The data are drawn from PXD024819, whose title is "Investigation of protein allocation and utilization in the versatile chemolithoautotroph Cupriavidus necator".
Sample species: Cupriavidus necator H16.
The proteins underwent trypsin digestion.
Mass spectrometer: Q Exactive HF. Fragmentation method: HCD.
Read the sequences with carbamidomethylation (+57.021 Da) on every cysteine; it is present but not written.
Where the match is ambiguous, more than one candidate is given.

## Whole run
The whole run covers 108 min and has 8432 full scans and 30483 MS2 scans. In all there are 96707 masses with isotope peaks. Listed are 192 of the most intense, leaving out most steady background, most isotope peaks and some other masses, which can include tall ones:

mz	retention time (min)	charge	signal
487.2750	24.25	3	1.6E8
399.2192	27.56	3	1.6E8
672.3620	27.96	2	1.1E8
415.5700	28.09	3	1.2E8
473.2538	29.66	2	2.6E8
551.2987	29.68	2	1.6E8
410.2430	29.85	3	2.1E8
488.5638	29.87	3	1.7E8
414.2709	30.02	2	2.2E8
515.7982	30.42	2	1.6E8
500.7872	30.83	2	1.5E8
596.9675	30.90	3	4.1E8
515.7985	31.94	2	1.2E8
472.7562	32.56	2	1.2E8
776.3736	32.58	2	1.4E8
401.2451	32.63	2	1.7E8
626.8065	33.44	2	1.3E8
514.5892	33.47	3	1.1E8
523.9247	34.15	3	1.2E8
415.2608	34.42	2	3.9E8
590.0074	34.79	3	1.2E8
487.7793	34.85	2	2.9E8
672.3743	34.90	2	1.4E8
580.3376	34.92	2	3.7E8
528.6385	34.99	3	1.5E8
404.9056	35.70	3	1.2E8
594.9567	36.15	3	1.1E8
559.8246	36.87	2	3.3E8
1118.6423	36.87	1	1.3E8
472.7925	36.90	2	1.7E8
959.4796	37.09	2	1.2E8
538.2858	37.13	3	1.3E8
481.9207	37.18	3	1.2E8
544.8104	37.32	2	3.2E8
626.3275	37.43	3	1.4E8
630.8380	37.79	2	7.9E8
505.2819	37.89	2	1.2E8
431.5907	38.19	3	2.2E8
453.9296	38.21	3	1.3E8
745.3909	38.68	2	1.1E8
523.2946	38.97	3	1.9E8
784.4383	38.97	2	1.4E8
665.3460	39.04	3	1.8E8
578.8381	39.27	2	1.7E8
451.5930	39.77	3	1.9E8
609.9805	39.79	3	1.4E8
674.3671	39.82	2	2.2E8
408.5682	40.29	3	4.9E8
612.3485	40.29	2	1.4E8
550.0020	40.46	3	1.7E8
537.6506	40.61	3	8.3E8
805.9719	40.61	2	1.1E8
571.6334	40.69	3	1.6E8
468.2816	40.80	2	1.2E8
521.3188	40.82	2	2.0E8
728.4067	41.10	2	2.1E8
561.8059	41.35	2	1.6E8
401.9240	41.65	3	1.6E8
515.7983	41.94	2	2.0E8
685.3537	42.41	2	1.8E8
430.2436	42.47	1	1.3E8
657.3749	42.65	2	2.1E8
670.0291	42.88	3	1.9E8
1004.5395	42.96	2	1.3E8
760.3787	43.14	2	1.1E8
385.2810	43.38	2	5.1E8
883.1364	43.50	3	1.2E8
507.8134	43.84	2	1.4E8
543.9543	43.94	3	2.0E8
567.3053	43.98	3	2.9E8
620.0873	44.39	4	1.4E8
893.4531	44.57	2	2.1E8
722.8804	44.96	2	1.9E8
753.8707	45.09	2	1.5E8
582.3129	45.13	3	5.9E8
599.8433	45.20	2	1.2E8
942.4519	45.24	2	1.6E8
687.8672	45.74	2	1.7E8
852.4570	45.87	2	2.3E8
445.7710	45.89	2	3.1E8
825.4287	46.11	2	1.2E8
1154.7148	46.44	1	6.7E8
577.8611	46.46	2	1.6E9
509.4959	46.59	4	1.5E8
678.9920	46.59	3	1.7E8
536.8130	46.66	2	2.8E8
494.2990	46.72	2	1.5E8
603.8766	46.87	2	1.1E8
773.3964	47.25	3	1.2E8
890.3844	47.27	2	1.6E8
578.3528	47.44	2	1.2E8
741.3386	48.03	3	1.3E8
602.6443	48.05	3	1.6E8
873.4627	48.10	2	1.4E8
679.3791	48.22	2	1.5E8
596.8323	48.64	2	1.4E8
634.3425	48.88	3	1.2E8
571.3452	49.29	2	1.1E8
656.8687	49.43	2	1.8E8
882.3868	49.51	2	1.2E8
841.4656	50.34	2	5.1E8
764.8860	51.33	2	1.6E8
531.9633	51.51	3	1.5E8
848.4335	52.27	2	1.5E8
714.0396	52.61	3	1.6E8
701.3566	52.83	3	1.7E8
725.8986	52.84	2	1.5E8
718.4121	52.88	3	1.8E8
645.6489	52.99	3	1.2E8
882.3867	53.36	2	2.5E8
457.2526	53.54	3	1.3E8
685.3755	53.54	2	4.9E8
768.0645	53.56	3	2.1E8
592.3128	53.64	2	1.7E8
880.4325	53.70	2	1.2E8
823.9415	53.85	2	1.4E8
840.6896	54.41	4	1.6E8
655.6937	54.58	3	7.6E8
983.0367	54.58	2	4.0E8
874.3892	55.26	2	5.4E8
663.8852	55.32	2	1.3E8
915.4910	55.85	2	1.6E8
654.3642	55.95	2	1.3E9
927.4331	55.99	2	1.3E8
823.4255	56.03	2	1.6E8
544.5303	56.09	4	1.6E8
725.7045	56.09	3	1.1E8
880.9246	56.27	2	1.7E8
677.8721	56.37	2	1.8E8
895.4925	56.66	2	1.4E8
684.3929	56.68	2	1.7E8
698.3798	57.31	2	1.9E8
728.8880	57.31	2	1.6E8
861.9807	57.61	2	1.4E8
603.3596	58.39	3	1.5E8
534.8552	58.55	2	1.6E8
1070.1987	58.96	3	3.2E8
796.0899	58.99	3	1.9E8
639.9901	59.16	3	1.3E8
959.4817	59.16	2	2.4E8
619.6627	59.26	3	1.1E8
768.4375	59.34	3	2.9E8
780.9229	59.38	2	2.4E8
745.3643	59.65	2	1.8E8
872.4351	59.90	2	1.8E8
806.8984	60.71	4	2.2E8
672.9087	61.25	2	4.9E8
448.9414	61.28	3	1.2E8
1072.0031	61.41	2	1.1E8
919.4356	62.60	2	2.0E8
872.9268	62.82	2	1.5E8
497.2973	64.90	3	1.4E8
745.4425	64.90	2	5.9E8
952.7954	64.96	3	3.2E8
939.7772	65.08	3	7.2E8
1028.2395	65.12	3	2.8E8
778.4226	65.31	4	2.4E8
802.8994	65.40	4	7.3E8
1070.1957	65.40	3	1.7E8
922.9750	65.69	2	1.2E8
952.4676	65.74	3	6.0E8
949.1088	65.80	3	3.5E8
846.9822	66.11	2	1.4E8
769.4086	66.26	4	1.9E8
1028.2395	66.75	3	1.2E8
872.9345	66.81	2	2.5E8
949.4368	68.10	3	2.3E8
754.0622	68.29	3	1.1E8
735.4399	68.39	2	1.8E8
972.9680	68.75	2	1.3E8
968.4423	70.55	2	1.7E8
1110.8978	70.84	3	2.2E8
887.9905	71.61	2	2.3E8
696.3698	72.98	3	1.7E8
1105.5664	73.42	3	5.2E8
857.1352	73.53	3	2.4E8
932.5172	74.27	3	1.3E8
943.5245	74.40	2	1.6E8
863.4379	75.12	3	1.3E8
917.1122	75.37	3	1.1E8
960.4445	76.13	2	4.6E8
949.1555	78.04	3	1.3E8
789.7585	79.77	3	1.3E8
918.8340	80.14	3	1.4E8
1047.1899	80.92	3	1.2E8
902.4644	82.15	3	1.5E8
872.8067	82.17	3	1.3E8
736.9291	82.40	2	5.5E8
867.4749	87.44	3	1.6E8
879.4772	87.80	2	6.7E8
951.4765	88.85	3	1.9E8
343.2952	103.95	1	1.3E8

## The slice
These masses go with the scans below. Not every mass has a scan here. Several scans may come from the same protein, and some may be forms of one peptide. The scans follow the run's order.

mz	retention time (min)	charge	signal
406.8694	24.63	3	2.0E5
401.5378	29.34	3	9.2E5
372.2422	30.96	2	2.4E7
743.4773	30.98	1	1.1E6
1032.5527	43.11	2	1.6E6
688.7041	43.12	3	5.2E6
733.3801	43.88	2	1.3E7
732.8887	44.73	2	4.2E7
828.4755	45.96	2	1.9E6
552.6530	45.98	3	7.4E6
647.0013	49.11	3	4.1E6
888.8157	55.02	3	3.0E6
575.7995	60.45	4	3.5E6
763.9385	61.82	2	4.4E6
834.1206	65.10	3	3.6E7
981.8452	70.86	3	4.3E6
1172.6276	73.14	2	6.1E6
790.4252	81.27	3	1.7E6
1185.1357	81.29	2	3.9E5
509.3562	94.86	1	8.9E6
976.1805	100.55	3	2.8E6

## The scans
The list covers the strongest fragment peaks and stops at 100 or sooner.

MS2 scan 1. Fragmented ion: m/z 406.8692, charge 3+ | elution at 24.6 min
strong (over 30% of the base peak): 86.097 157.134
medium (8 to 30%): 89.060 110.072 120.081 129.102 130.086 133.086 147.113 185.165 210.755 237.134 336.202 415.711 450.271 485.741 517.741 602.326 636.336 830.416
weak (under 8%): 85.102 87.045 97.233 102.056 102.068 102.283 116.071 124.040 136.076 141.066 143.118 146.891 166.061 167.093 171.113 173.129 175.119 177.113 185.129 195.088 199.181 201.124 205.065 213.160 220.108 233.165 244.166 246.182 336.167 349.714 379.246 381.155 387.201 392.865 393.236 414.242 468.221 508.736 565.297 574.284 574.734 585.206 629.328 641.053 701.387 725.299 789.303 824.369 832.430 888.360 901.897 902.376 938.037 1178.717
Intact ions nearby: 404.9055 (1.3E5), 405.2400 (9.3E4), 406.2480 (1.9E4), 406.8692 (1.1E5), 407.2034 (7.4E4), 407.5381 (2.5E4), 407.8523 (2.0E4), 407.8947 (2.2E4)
Rank 1: ALGM(ox)GHADGFVK
Match probability: 0.99
Close rivals: none in contention
Source protein: Dihydrolipoyl dehydrogenase (odhL, P52992)
Assignments:
86.097	L/I immonium
110.072	H immonium
120.081	F immonium
129.102	y_1-H2O
130.086	y_1-NH3
143.118	int. LG-CO
147.113	y_1
157.134	a_2
167.093	int. GH-CO
171.113	int. LG
185.129	b_2
195.088	int. GH
205.065	int. GM(ox)
246.182	y_2
381.155	int. GHAD
387.201	y_7 2+
415.711	y_8 2+
450.271	y_4
485.741	y_10-CH4SO 2+
508.736	y_10-H2O 2+
517.741	y_10 2+
565.297	y_5
574.284	y_11 2+
636.336	y_6
830.416	y_8

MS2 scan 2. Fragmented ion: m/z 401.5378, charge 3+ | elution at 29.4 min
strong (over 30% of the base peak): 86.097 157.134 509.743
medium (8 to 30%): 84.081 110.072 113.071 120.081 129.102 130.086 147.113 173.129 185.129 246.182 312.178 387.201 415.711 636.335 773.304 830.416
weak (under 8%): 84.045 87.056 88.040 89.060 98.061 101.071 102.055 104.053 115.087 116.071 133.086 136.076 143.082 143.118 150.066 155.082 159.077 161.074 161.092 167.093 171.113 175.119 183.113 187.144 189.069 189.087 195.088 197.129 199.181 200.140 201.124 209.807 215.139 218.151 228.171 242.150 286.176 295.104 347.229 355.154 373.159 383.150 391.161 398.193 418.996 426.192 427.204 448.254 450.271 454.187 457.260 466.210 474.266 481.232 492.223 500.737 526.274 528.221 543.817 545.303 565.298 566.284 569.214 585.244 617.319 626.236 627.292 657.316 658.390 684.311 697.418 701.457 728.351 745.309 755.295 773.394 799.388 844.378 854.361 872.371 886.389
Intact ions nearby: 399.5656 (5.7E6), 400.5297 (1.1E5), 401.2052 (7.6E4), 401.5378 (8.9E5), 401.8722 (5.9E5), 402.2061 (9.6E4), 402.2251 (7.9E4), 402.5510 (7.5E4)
Against scan 1, this peptide measures about 15.99 Da lighter. Recurring here: scan 1's y_1, y_2, y_4, y_5, y_6, y_7 2+, y_8 and y_8 2+. Shifted by that mass, divided by the ion's charge: that scan's y_10 2+ to 509.743, y_11 2+ to 566.284.
Rank 1: ALGMGHADGFVK
Match probability: 0.99
Close rivals: none in contention
Source protein: Dihydrolipoyl dehydrogenase (odhL, P52992)
Assignments:
84.081	K-NH3 immonium
86.097	L/I immonium
88.040	D immonium
104.053	M immonium
110.072	H immonium
120.081	F immonium
129.102	y_1-H2O
130.086	y_1-NH3
143.118	int. LG-CO
147.113	y_1
157.134	a_2
161.074	int. GM-CO
167.093	int. GH-CO
171.113	int. LG
185.129	b_2
189.069	int. GM
195.088	int. GH
197.129	y_3 2+
228.171	y_2-H2O
242.150	b_3
246.182	y_2
383.150	int. GMGH
387.201	y_7 2+
391.161	int. ADGF
415.711	y_8 2+
450.271	y_4
481.232	y_9 2+
500.737	y_10-H2O 2+
509.743	y_10 2+
565.298	y_5
566.284	y_11 2+
636.335	y_6
773.394	y_7
830.416	y_8

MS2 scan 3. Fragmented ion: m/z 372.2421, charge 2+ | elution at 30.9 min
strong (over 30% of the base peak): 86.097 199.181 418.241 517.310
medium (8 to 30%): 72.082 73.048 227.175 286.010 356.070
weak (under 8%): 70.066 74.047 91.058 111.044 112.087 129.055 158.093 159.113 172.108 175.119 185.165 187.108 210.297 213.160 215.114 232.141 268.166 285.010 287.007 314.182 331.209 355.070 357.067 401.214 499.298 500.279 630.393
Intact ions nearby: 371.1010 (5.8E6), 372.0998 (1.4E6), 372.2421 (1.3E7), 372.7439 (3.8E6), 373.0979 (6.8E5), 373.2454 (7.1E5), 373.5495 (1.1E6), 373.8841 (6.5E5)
Rank 1: LIVSVGR
Match probability: 0.99
Close rivals: none in contention
Source protein: Dihydrolipoyl dehydrogenase (odhL, P52992)
Assignments:
72.082	V immonium
86.097	L/I immonium
112.087	R-NH3 immonium
158.093	y_1-NH3
159.113	int. VS-CO
175.119	y_1
185.165	int. IV-CO
187.108	int. VS
199.181	a_2
213.160	int. IV
215.114	y_2-NH3
227.175	b_2
232.141	y_2
314.182	y_3-NH3
331.209	y_3
401.214	y_4-NH3
418.241	y_4
499.298	y_5-H2O
500.279	y_5-NH3
517.310	y_5
630.393	y_6

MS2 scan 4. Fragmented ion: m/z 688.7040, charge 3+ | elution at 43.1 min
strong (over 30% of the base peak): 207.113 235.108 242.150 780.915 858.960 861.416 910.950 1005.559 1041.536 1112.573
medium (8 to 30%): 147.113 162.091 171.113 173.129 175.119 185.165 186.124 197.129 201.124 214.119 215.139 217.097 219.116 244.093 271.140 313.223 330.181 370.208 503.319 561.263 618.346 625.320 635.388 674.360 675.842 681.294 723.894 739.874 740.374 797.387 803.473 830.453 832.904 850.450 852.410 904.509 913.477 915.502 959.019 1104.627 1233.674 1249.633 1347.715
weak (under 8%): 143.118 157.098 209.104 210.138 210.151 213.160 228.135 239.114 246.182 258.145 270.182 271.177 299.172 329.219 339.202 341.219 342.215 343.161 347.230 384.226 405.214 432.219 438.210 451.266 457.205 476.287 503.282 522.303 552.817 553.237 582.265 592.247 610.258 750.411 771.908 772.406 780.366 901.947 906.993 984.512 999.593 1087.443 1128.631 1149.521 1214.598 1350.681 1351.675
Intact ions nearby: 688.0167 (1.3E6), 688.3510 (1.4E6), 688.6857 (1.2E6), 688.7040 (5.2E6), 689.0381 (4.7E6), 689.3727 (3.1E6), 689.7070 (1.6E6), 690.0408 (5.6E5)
Rank 1: FSLGVNVNEVTTGKN(deam)GVTVK
Match probability: 0.99
Close rivals: none in contention
Source protein: Dihydrolipoyl dehydrogenase (odhL, P52992)
Assignments:
147.113	y_1
207.113	a_2
215.139	y_4-NH3 2+
217.097	b_2-H2O
235.108	b_2
246.182	y_2
258.145	int. SLG
270.182	int. LGV
271.140	int. GVN
329.219	y_3-H2O
330.181	b_3-H2O
343.161	int. VNE
347.230	y_3
370.208	int. GVNV
384.226	int. LGVN
405.214	b_4
457.205	int. NVNE
503.282	y_10 2+
503.319	y_5
552.817	y_11 2+
618.346	y_6
674.360	y_13 2+
771.908	y_15-H2O 2+
772.406	y_15-H2O 2+ isotope
780.915	y_15 2+
830.453	y_16 2+
858.960	y_17 2+
904.509	y_9
906.993	y_18-NH3 2+
915.502	y_18 2+
959.019	y_19 2+
1005.559	y_10
1041.536	b_10-H2O
1104.627	y_11
1233.674	y_12
1347.715	y_13

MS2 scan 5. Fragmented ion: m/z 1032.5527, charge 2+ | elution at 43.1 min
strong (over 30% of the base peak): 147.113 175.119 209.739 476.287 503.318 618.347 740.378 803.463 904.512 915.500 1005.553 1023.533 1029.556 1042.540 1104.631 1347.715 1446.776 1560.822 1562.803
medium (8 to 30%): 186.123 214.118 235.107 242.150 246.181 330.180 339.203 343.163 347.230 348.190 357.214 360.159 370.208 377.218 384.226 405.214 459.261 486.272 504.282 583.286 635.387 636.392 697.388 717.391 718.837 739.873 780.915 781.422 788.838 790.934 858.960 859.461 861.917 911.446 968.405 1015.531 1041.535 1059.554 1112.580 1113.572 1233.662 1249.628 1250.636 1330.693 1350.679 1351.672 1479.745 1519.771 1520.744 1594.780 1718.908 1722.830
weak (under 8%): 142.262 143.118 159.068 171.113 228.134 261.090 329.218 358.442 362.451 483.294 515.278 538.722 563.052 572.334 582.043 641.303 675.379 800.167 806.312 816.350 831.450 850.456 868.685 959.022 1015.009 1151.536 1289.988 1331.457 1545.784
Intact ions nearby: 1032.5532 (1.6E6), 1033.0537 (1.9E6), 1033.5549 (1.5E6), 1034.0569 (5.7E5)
The same neutral mass as scan 4, at another charge and at about the same time. The peaks in common include scan 4's y_10, y_11, y_12, y_13, y_15 2+, y_17 2+, y_18 2+ and y_19 2+.
Rank 1: FSLGVNVNEVTTGKN(deam)GVTVK
Match probability: 0.99
Close rivals: none in contention
Source protein: Dihydrolipoyl dehydrogenase (odhL, P52992)
Assignments:
143.118	int. LG-CO
147.113	y_1
171.113	int. LG
186.123	int. GK
214.118	int. VN
235.107	b_2
246.181	y_2
329.218	y_3-H2O
330.180	b_3-H2O
343.163	int. VNE
347.230	y_3
348.190	b_3
357.214	int. SLGV
370.208	int. GVNV
377.218	a_4
384.226	int. LGVN
405.214	b_4
476.287	a_5
486.272	b_5-H2O
503.318	y_5
504.282	b_5
618.347	y_6
717.391	b_7
780.915	y_15 2+
803.463	y_8
850.456	y_17-NH3 2+
858.960	y_17 2+
859.461	y_17 2+ isotope
904.512	y_9
915.500	y_18 2+
959.022	y_19 2+
1005.553	y_10
1041.535	b_10-H2O
1059.554	b_10
1104.631	y_11
1233.662	y_12
1330.693	y_13-NH3
1347.715	y_13
1446.776	b_14
1560.822	y_15

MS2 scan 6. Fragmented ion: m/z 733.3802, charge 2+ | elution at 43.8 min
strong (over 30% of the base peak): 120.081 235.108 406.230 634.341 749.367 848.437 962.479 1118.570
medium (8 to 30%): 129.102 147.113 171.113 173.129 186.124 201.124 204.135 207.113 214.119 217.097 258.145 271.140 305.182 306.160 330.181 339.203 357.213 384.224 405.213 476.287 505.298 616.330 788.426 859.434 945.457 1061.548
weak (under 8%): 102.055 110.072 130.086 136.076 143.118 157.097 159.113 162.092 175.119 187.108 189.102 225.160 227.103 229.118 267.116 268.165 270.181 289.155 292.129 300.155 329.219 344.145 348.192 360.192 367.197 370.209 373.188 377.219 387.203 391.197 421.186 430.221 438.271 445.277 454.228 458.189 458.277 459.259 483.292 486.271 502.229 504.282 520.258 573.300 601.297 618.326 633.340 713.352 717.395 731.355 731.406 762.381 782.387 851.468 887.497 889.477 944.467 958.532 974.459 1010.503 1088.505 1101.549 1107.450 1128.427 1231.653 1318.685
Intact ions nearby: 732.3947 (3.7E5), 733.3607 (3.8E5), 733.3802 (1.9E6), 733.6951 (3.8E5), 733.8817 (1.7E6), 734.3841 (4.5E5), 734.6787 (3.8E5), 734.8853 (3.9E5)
Compared with scan 4, this peptide measures about 598.34 Da lighter. The peaks in common include scan 4's b_2, b_4 and y_1. Moved by the same mass, divided by the ion's charge: that scan's y_13 to 749.367 (y_7 here), y_18 2+ to 616.330 (y_12 2+ here).
Rank 1: FSLGVNVN(deam)EVTTGK
Match probability: 0.99
Close rivals: none in contention
Source protein: Dihydrolipoyl dehydrogenase (odhL, P52992)
Assignments:
102.055	E immonium
120.081	F immonium
129.102	y_1-H2O
130.086	y_1-NH3
143.118	int. LG-CO
147.113	y_1
157.097	int. GV
171.113	int. LG
173.129	int. SL-CO
186.124	y_2-H2O
187.108	y_2-NH3
201.124	int. SL
204.135	y_2
207.113	a_2
214.119	int. VN
217.097	b_2-H2O
229.118	int. EV
235.108	b_2
258.145	int. SLG
270.181	int. LGV
271.140	int. GVN
305.182	y_3
330.181	b_3-H2O
344.145	int. VN(deam)E
348.192	b_3
357.213	int. SLGV
370.209	int. GVNV
377.219	a_4
384.224	int. LGVN
387.203	b_4-H2O
405.213	b_4
406.230	y_4
458.189	int. NVN(deam)E
476.287	a_5
486.271	b_5-H2O
504.282	b_5
505.298	y_5
601.297	b_6-NH3
616.330	y_12 2+
618.326	b_6
634.341	y_6
717.395	b_7
731.355	y_7-H2O
749.367	y_7
848.437	y_8
944.467	y_9-H2O
945.457	y_9-NH3
962.479	y_9
1061.548	y_10
1101.549	y_11-NH3
1118.570	y_11
1231.653	y_12
1318.685	y_13

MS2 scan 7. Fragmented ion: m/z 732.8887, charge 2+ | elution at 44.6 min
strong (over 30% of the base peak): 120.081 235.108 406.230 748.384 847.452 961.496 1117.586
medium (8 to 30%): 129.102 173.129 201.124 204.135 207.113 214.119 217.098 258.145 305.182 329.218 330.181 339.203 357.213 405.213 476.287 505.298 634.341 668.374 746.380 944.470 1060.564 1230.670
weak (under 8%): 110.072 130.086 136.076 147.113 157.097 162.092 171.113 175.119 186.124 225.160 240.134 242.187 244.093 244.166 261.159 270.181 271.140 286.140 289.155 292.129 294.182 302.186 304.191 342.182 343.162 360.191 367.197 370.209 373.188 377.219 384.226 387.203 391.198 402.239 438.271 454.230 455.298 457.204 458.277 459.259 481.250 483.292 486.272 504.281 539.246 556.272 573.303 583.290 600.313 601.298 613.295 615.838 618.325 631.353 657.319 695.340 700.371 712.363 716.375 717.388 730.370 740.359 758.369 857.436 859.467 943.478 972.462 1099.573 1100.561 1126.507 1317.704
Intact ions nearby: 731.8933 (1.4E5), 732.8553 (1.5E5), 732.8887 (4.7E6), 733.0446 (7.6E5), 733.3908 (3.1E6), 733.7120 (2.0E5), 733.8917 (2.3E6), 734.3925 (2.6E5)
Against scan 6, the neutral mass is about 0.98 Da lighter. Recurring here: scan 6's b_6, b_7, y_1, y_2, y_3, y_4, y_5 and y_6. Moved by the same mass: scan 6's y_7 to 748.384, y_8 to 847.452, y_9 to 961.496, y_10 to 1060.564, y_11 to 1117.586.
Rank 1: FSLGVNVNEVTTGK
Match probability: 0.99
Close rivals: none in contention
Source protein: Dihydrolipoyl dehydrogenase (odhL, P52992)
Assignments:
120.081	F immonium
129.102	y_1-H2O
130.086	y_1-NH3
147.113	y_1
157.097	int. GV
171.113	int. LG
173.129	int. SL-CO
186.124	y_2-H2O
201.124	int. SL
204.135	y_2
207.113	a_2
214.119	int. VN
217.098	b_2-H2O
235.108	b_2
240.134	int. SLG-H2O
244.093	int. NE
258.145	int. SLG
270.181	int. LGV
271.140	int. GVN
305.182	y_3
330.181	b_3-H2O
343.162	int. VNE
357.213	int. SLGV
370.209	int. GVNV
377.219	a_4
384.226	int. LGVN
387.203	b_4-H2O
405.213	b_4
406.230	y_4
457.204	int. NVNE
476.287	a_5
481.250	y_9 2+
486.272	b_5-H2O
504.281	b_5
505.298	y_5
600.313	b_6-H2O
601.298	b_6-NH3
615.838	y_12 2+
618.325	b_6
634.341	y_6
700.371	b_7-NH3
717.388	b_7
730.370	y_7-H2O
748.384	y_7
847.452	y_8
943.478	y_9-H2O
944.470	y_9-NH3
961.496	y_9
1060.564	y_10
1099.573	y_11-H2O
1100.561	y_11-NH3
1117.586	y_11
1230.670	y_12
1317.704	y_13

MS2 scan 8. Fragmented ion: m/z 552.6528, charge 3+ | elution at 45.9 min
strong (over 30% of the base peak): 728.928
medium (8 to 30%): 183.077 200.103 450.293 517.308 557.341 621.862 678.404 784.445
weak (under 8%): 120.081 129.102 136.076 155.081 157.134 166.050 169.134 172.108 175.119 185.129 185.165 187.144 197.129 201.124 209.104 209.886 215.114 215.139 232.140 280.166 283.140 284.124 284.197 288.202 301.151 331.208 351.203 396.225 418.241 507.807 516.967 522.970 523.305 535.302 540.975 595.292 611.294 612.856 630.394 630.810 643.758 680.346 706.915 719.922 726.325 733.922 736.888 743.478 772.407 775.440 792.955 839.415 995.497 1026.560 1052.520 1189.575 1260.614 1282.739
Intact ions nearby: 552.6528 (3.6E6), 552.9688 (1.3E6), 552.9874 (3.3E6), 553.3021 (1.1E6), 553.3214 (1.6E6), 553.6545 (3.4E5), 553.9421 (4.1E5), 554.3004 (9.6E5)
Against scan 3, this peptide measures about 912.47 Da heavier. Recurring here: scan 3's y_1, y_2, y_3, y_4, y_5 and y_6.
Rank 1: AQTLEVDRLIVSVGR
Match probability: 0.99
Close rivals: none in contention
Source protein: Dihydrolipoyl dehydrogenase (odhL, P52992)
Assignments:
172.108	a_2
175.119	y_1
183.077	b_2-NH3
187.144	int. TL-CO
197.129	int. TL-H2O
200.103	b_2
215.114	y_2-NH3
215.139	int. TL
232.140	y_2
283.140	b_3-H2O
284.124	b_3-NH3
301.151	b_3
331.208	y_3
396.225	b_4-H2O
418.241	y_4
450.293	y_8 2+
507.807	y_9 2+
517.308	y_5
557.341	y_10 2+
612.856	y_11-H2O 2+
621.862	y_11 2+
630.394	y_6
678.404	y_12 2+
719.922	y_13-H2O 2+
728.928	y_13 2+
743.478	y_7
784.445	y_14-NH3 2+
792.955	y_14 2+
1026.560	b_9
Probable second peptide in the scan: IALVAHGGVLDCLYR/3 at m/z 552.97, with b_2 185.129, y_4 611.294, y_5 726.325, y_8 995.497, y_9 1052.520, y_10 1189.575, y_11 1260.614

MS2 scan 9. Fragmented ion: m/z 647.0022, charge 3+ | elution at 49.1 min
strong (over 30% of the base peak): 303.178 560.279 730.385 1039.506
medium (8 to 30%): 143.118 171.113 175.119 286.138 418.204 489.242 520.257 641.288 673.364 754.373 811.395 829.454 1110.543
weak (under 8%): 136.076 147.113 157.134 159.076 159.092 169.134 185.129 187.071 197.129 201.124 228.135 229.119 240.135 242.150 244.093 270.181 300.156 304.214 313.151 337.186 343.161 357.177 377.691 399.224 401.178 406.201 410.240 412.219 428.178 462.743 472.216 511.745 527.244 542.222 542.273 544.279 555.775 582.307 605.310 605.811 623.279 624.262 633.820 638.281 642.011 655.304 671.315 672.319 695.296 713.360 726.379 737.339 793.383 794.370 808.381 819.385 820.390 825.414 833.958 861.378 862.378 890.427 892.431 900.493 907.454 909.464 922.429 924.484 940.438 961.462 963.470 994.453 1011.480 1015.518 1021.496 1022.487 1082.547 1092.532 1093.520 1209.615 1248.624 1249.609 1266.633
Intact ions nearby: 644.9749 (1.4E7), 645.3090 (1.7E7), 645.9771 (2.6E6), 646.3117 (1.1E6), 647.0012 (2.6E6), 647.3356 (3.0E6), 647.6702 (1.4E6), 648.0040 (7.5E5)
Rank 1: VPNTDNLGLDAVGLAADQR
Match probability: 0.70
Close rivals: PVNTDNLGLDAVGLAADQR, probability 0.25
These differ by one swap of neighbours.
Source protein: Dihydrolipoyl dehydrogenase (odhL, P52992), if the peptide is right
Assignments (first sequence):
143.118	int. LG-CO
157.134	int. LA-CO
159.076	int. DA-CO
169.134	a_2
171.113	int. LG
175.119	y_1
185.129	int. LA
187.071	int. DA
197.129	b_2
201.124	int. LD-CO
228.135	int. NL
229.119	int. LD
242.150	int. GLA
244.093	int. DQ
270.181	int. VGL
286.138	int. GLD
300.156	int. LDA
303.178	y_2
313.151	int. PNT
337.186	y_6 2+
343.161	int. DNL
357.177	int. GLDA
399.224	int. LGLD
401.178	y_3-NH3
412.219	b_4
418.204	y_3
428.178	int. PNTD
472.216	y_4-NH3
489.242	y_4
527.244	b_5
542.222	int. PNTDN
542.273	y_5-H2O
560.279	y_5
623.279	b_6-H2O
624.262	b_6-NH3
641.288	b_6
655.304	int. PNTDNL
673.364	y_6
713.360	y_7-NH3
726.379	a_7
730.385	y_7
754.373	b_7
793.383	b_8-H2O
794.370	b_8-NH3
811.395	b_8
829.454	y_8
900.493	y_9
907.454	b_9-NH3
924.484	b_9
1015.518	y_10
1021.496	b_10-H2O
1022.487	b_10-NH3
1039.506	b_10
1082.547	a_11
1092.532	b_11-H2O
1093.520	b_11-NH3
1110.543	b_11
1209.615	b_12
1248.624	b_13-H2O
1249.609	b_13-NH3
1266.633	b_13

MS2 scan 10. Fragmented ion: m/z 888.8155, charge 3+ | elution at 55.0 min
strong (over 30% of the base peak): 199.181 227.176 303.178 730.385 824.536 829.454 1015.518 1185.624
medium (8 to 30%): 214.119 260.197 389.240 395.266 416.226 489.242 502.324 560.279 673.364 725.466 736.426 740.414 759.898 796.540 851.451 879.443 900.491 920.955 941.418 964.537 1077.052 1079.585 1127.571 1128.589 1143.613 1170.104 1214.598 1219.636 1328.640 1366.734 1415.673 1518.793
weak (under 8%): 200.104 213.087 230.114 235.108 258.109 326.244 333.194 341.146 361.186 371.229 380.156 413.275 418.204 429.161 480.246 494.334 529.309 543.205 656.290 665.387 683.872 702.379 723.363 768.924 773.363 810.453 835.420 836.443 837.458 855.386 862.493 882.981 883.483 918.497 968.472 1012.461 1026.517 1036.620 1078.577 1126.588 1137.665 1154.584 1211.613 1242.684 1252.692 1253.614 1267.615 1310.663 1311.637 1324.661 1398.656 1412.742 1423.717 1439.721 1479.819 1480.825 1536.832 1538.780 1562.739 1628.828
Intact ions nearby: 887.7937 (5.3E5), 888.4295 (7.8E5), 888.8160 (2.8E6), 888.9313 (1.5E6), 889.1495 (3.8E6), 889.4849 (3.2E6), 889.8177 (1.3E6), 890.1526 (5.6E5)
Rank 1: LIVSVGRVPN(deam)TDNLGLDAVGLAADQR
Match probability: 0.95
Close rivals: none in contention
Source protein: Dihydrolipoyl dehydrogenase (odhL, P52992)
Assignments:
199.181	a_2
213.087	int. PN(deam)
227.176	b_2
258.109	int. AAD
303.178	y_2
326.244	b_3
395.266	b_4-H2O
413.275	b_4
418.204	y_3
429.161	int. PN(deam)TD
489.242	y_4
494.334	b_5-H2O
543.205	int. PN(deam)TDN
560.279	y_5
656.290	int. PN(deam)TDNL
673.364	y_6
683.872	b_13 2+
725.466	b_7
730.385	y_7
740.414	b_14 2+
768.924	b_15 2+
796.540	a_8
824.536	b_8
829.454	y_8
882.981	b_17 2+
883.483	b_17 2+ isotope
900.491	y_9
918.497	b_18 2+
920.955	y_18 2+
1015.518	y_10
1036.620	b_10
1077.052	y_21 2+
1126.588	y_22 2+
1137.665	b_11
1170.104	y_23 2+
1185.624	y_12
1219.636	y_24 2+
1252.692	b_12
1366.734	b_13
1412.742	y_14
1479.819	b_14
1480.825	b_14 isotope
1536.832	b_15
1628.828	y_16

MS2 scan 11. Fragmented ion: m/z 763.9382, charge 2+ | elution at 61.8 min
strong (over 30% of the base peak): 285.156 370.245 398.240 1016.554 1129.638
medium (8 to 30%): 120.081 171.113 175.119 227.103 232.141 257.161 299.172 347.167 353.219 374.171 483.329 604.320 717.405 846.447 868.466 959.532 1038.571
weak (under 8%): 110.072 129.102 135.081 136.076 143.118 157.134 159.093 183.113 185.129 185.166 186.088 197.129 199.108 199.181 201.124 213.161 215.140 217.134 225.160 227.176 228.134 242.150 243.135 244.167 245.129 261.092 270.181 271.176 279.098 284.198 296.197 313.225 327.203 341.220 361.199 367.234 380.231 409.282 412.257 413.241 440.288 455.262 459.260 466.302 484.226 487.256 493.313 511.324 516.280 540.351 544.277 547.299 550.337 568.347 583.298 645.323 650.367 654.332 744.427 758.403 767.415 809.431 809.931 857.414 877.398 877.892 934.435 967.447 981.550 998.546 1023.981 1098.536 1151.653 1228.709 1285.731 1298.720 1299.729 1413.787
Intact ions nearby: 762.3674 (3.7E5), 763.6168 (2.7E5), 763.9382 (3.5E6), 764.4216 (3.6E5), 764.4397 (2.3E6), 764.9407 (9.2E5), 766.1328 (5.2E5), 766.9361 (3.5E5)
Rank 1: IGAGVIGLELGSVWR
Match probability: 0.99
Close rivals: none in contention
Source protein: Dihydrolipoyl dehydrogenase (odhL, P52992)
Assignments:
143.118	a_2
159.093	W immonium
171.113	b_2
175.119	y_1
185.166	int. VI-CO
186.088	int. GAG
213.161	int. VI
215.140	int. LE-CO
228.134	int. AGV
242.150	b_3
243.135	int. LE
270.181	int. GVI
271.176	a_4
284.198	int. IGL
285.156	int. GAGV
299.172	b_4
327.203	int. GVIG
341.220	int. AGVI
361.199	y_2
370.245	a_5
380.231	b_5-H2O
398.240	b_5
413.241	int. IGLE
483.329	a_6
493.313	b_6-H2O
511.324	b_6
540.351	a_7
547.299	y_4
550.337	b_7-H2O
568.347	b_7
604.320	y_5
717.405	y_6
846.447	y_7
959.532	y_8
998.546	y_9-H2O
1016.554	y_9
1129.638	y_10
1228.709	y_11
1285.731	y_12
1413.787	y_14

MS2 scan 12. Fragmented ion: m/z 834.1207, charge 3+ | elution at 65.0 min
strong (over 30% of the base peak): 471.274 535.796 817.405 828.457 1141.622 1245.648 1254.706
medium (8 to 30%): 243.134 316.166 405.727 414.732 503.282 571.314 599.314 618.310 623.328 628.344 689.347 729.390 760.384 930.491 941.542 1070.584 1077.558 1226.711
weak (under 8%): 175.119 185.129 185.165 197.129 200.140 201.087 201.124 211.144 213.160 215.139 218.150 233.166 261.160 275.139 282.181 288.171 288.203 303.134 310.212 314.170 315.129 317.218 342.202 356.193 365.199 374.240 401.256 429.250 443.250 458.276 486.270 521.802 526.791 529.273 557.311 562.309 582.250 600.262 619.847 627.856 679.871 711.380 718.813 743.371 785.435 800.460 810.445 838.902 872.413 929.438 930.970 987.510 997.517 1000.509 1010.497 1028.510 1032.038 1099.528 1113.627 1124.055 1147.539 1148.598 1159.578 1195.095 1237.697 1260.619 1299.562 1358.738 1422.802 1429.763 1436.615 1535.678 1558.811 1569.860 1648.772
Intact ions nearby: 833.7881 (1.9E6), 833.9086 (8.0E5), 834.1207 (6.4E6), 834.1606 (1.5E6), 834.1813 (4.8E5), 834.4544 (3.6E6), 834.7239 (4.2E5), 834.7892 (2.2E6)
Rank 1: RLGSDVTVLEALPAFLGAADEGVAK isolated at M+1
Match probability: 0.99
Close rivals: none in contention
Source protein: Dihydrolipoyl dehydrogenase (odhL, P52992)
Assignments:
185.129	int. AL
185.165	int. VL-CO
200.140	y_2-H2O
201.087	int. EA
201.124	y_2-NH3
211.144	int. LP
213.160	int. VL
215.139	int. LE-CO
218.150	y_2
233.166	int. FL-CO
243.134	int. LE
261.160	int. FL
282.181	int. ALP
314.170	int. LEA
315.129	int. GAAD
316.166	int. PAF
317.218	y_3
342.202	int. VLE
356.193	b_7-H2O 2+
365.199	b_7 2+
374.240	y_4
405.727	b_8-H2O 2+
414.732	b_8 2+
429.250	int. LPAF
443.250	int. TVLE
471.274	b_9 2+
486.270	int. PAFLG
503.282	y_5
526.791	b_10-H2O 2+
529.273	b_5
535.796	b_10 2+
557.311	int. PAFLGA
562.309	b_11-H2O 2+
571.314	b_11 2+
618.310	y_6
623.328	y_13 2+
627.856	b_12 2+
628.344	b_6
679.871	y_14 2+
689.347	y_7
711.380	b_7-H2O
729.390	b_7
760.384	y_8
785.435	b_15 2+
800.460	a_8
810.445	b_8-H2O
817.405	y_9
828.457	b_8
930.491	y_10
941.542	b_9
1070.584	b_10
1077.558	y_11
1113.627	a_11
1141.622	b_11
1148.598	y_12
1226.711	a_12
1245.648	y_13
1254.706	b_12
1358.738	y_14
1422.802	b_14
1429.763	y_15
1558.811	y_16
1569.860	b_15

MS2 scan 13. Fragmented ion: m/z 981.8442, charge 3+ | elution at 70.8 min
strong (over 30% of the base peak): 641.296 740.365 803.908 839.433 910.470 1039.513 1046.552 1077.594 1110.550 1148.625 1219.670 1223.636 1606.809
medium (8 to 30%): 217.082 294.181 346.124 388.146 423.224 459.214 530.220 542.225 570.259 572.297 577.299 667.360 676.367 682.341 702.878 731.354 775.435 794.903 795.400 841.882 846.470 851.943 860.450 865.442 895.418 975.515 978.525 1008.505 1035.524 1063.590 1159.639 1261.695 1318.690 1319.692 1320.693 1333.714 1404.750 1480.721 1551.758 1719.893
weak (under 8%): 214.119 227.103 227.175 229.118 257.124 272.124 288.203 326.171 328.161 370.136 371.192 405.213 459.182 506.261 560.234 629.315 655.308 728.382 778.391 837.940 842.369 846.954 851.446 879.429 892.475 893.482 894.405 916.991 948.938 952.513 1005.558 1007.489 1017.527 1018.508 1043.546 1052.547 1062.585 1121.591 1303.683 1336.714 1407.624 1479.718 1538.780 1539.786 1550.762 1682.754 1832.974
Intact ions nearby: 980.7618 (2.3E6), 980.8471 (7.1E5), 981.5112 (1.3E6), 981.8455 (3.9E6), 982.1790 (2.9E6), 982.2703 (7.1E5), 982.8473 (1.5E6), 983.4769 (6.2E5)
Rank 1: TDEILGVHIVAANASDLIAEAVVAM(ox)EFK isolated at M+1
Match probability: 0.99
Close rivals: none in contention
Source protein: Dihydrolipoyl dehydrogenase (odhL, P52992)
Assignments:
217.082	b_2
227.175	int. IL
229.118	int. DL
257.124	int. AAN
272.124	int. AEA
294.181	y_2
328.161	int. AANA
346.124	b_3
371.192	int. AEAV
388.146	int. NASD
405.213	y_3-H2O
423.224	y_3
506.261	y_4-CH4SO
570.259	y_4
572.297	b_5
577.299	y_5-CH4SO
629.315	b_6
641.296	y_5
667.360	b_13 2+
676.367	y_6-CH4SO
702.878	b_14 2+
728.382	b_7
740.365	y_6
775.435	y_7-CH4SO
794.903	b_16-H2O 2+
795.400	b_16-NH3 2+
803.908	b_16 2+
839.433	y_7
846.470	y_8-CH4SO
851.446	b_17-H2O 2+
851.943	b_17-NH3 2+
860.450	b_17 2+
865.442	b_8
910.470	y_8
916.991	b_18 2+
952.513	b_19 2+
975.515	prec-H2O 3+
978.525	b_9
1039.513	y_9
1043.546	b_21-H2O 2+
1046.552	y_10-CH4SO
1052.547	b_21 2+
1077.594	b_10
1110.550	y_10
1148.625	b_11
1159.639	y_11-CH4SO
1219.670	b_12
1223.636	y_11
1319.692	y_12-NH3
1320.693	y_12-NH3 isotope
1333.714	b_13
1336.714	y_12
1404.750	b_14
1538.780	y_14
1539.786	y_14 isotope
1606.809	b_16
1719.893	b_17
1832.974	b_18

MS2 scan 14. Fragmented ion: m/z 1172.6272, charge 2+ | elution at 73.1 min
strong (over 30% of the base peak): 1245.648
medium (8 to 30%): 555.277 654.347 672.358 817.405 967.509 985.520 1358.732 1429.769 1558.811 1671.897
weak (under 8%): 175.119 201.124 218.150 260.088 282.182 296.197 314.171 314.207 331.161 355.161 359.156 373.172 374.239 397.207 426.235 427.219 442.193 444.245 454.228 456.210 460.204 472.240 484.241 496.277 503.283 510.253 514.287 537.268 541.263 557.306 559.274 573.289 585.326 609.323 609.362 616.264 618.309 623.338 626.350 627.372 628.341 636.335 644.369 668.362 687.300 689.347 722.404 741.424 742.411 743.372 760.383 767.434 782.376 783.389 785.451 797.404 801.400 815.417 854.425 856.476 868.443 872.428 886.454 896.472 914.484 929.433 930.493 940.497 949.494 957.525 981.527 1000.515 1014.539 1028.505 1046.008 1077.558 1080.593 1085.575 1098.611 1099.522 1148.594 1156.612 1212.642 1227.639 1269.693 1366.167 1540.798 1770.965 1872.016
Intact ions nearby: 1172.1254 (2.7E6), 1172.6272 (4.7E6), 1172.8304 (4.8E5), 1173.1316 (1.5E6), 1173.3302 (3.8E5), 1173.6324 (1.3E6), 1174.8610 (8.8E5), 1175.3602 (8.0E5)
Rank 1: LGSDVTVLEALPAFLGAADEGVAK isolated at M+1
Match probability: 0.99
Close rivals: none in contention
Source protein: Dihydrolipoyl dehydrogenase (odhL, P52992)
Assignments:
201.124	y_2-NH3
218.150	y_2
260.088	int. GSD
282.182	int. ALP
296.197	int. TVL-H2O
314.171	int. LEA
314.207	int. TVL
355.161	b_4-H2O
359.156	int. GSDV
373.172	b_4
374.239	y_4
444.245	a_5
454.228	b_5-H2O
472.240	b_5
503.283	y_5
555.277	b_6-H2O
557.306	int. PAFLGA
573.289	b_6
618.309	y_6
654.347	b_7-H2O
672.358	b_7
689.347	y_7
760.383	y_8
767.434	b_8-H2O
817.405	y_9
896.472	b_9-H2O
914.484	b_9
930.493	y_10
957.525	a_10
967.509	b_10-H2O
985.520	b_10
1077.558	y_11
1080.593	b_11-H2O
1098.611	b_11
1148.594	y_12
1227.639	y_13-H2O
1245.648	y_13
1358.732	y_14
1429.769	y_15
1540.798	y_16-H2O
1558.811	y_16
1671.897	y_17
1770.965	y_18
1872.016	y_19

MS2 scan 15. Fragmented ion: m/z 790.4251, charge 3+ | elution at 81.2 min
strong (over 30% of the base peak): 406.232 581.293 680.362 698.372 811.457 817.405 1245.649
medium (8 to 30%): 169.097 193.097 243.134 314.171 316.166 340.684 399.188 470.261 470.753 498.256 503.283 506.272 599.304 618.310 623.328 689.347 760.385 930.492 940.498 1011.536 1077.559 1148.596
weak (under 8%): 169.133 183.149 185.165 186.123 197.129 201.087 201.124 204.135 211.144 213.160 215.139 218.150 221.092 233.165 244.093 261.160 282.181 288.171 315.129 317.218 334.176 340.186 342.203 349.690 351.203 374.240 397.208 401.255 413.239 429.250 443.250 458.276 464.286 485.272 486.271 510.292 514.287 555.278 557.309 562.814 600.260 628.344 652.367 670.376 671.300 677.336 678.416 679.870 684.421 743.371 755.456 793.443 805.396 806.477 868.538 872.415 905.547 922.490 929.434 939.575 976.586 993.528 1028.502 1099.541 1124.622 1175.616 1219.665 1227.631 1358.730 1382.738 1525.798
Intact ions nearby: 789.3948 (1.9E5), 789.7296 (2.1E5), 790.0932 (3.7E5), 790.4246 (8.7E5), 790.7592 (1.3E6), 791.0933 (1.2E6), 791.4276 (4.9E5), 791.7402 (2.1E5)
Rank 1: (+26)-LGSDVTVLEALPAFLGAADEGVAK
Match probability: 0.85
Close rivals: none in contention
Source protein: Dihydrolipoyl dehydrogenase (odhL, P52992)
Assignments:
169.097	int. PA
169.133	a_2
183.149	int. LP-CO
185.165	int. VL-CO
197.129	b_2
201.087	int. EA
201.124	y_2-NH3
211.144	int. LP
213.160	int. VL
215.139	int. LE-CO
218.150	y_2
233.165	int. FL-CO
243.134	int. LE
261.160	int. FL
282.181	int. ALP
314.171	int. LEA
315.129	int. GAAD
316.166	int. PAF
317.218	y_3
342.203	int. VLE
374.240	y_4
399.188	b_4
413.239	int. VLEA
429.250	int. LPAF
443.250	int. TVLE
470.261	a_5
485.272	y_5-H2O
486.271	int. PAFLG
498.256	b_5
503.283	y_5
557.309	int. PAFLGA
581.293	b_6-H2O
599.304	b_6
618.310	y_6
623.328	y_13 2+
670.376	a_7
679.870	y_14 2+
680.362	b_7-H2O
689.347	y_7
698.372	b_7
760.385	y_8
793.443	b_8-H2O
811.457	b_8
817.405	y_9
922.490	b_9-H2O
930.492	y_10
940.498	b_9
993.528	b_10-H2O
1011.536	b_10
1077.559	y_11
1124.622	b_11
1148.596	y_12
1227.631	y_13-H2O
1245.649	y_13
1358.730	y_14

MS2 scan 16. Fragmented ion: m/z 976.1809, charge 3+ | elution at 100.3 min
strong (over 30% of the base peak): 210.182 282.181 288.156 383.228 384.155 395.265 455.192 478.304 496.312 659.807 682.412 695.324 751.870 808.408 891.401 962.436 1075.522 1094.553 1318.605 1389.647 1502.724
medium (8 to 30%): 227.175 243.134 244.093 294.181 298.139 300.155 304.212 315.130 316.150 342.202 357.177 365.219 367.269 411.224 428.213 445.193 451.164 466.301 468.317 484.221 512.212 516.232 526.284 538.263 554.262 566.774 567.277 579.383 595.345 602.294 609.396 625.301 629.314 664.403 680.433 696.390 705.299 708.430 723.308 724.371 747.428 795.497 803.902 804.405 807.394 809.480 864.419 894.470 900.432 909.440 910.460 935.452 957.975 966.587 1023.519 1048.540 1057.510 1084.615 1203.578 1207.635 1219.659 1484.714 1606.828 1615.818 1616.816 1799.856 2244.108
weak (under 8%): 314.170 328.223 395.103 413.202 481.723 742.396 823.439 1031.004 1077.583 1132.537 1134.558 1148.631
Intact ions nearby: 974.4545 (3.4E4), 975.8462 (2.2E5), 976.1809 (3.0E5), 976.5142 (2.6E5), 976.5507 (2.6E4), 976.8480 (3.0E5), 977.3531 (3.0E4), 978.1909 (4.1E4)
Rank 1: TDEILGVHIVAANASDLIAEAVVAMEFK
Match probability: 0.90
Close rivals: none in contention
Source protein: Dihydrolipoyl dehydrogenase (odhL, P52992)
Assignments:
294.181	y_2
554.262	y_4
625.301	y_5
629.314	b_6
724.371	y_6
803.902	b_16 2+
804.405	b_16 2+ isotope
823.439	y_7
894.470	y_8
1023.519	y_9
1077.583	b_10
1094.553	y_10
1148.631	b_11
1207.635	y_11
1219.659	b_12
1606.828	b_16

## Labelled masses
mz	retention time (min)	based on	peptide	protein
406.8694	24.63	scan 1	ALGM(ox)GHADGFVK	odhL
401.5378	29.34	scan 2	ALGMGHADGFVK	odhL
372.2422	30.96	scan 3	LIVSVGR	odhL
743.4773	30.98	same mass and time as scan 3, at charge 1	LIVSVGR	odhL
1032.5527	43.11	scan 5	FSLGVNVNEVTTGKN(deam)GVTVK	odhL
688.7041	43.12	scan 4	FSLGVNVNEVTTGKN(deam)GVTVK	odhL
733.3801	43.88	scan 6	FSLGVNVN(deam)EVTTGK	odhL
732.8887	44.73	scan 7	FSLGVNVNEVTTGK	odhL
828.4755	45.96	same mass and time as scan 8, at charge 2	AQTLEVDRLIVSVGR	odhL
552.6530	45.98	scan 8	AQTLEVDRLIVSVGR	odhL
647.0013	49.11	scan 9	VPNTDNLGLDAVGLAADQR (uncertain)	odhL, if the peptide is right
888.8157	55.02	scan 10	LIVSVGRVPN(deam)TDNLGLDAVGLAADQR	odhL
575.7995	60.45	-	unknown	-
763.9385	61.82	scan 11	IGAGVIGLELGSVWR	odhL
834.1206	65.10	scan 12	RLGSDVTVLEALPAFLGAADEGVAK isolated at M+1	odhL
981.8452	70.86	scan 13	TDEILGVHIVAANASDLIAEAVVAM(ox)EFK isolated at M+1	odhL
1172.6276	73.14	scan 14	LGSDVTVLEALPAFLGAADEGVAK isolated at M+1	odhL
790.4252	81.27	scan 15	(+26)-LGSDVTVLEALPAFLGAADEGVAK	odhL
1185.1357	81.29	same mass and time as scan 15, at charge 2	(+26)-LGSDVTVLEALPAFLGAADEGVAK	odhL
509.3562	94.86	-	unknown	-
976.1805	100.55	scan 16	TDEILGVHIVAANASDLIAEAVVAMEFK	odhL

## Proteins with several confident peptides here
- Scans 1, 2, 3, 4, 5, 6, 7, 8, 10, 11, 12, 13, 14, 15 and 16: 10 peptides of Dihydrolipoyl dehydrogenase (odhL, P52992). These scans cover residues 188-227, 240-259, 267-300, 395-406 and 413-440 of its 474 residues. Scan 9 may belong here too.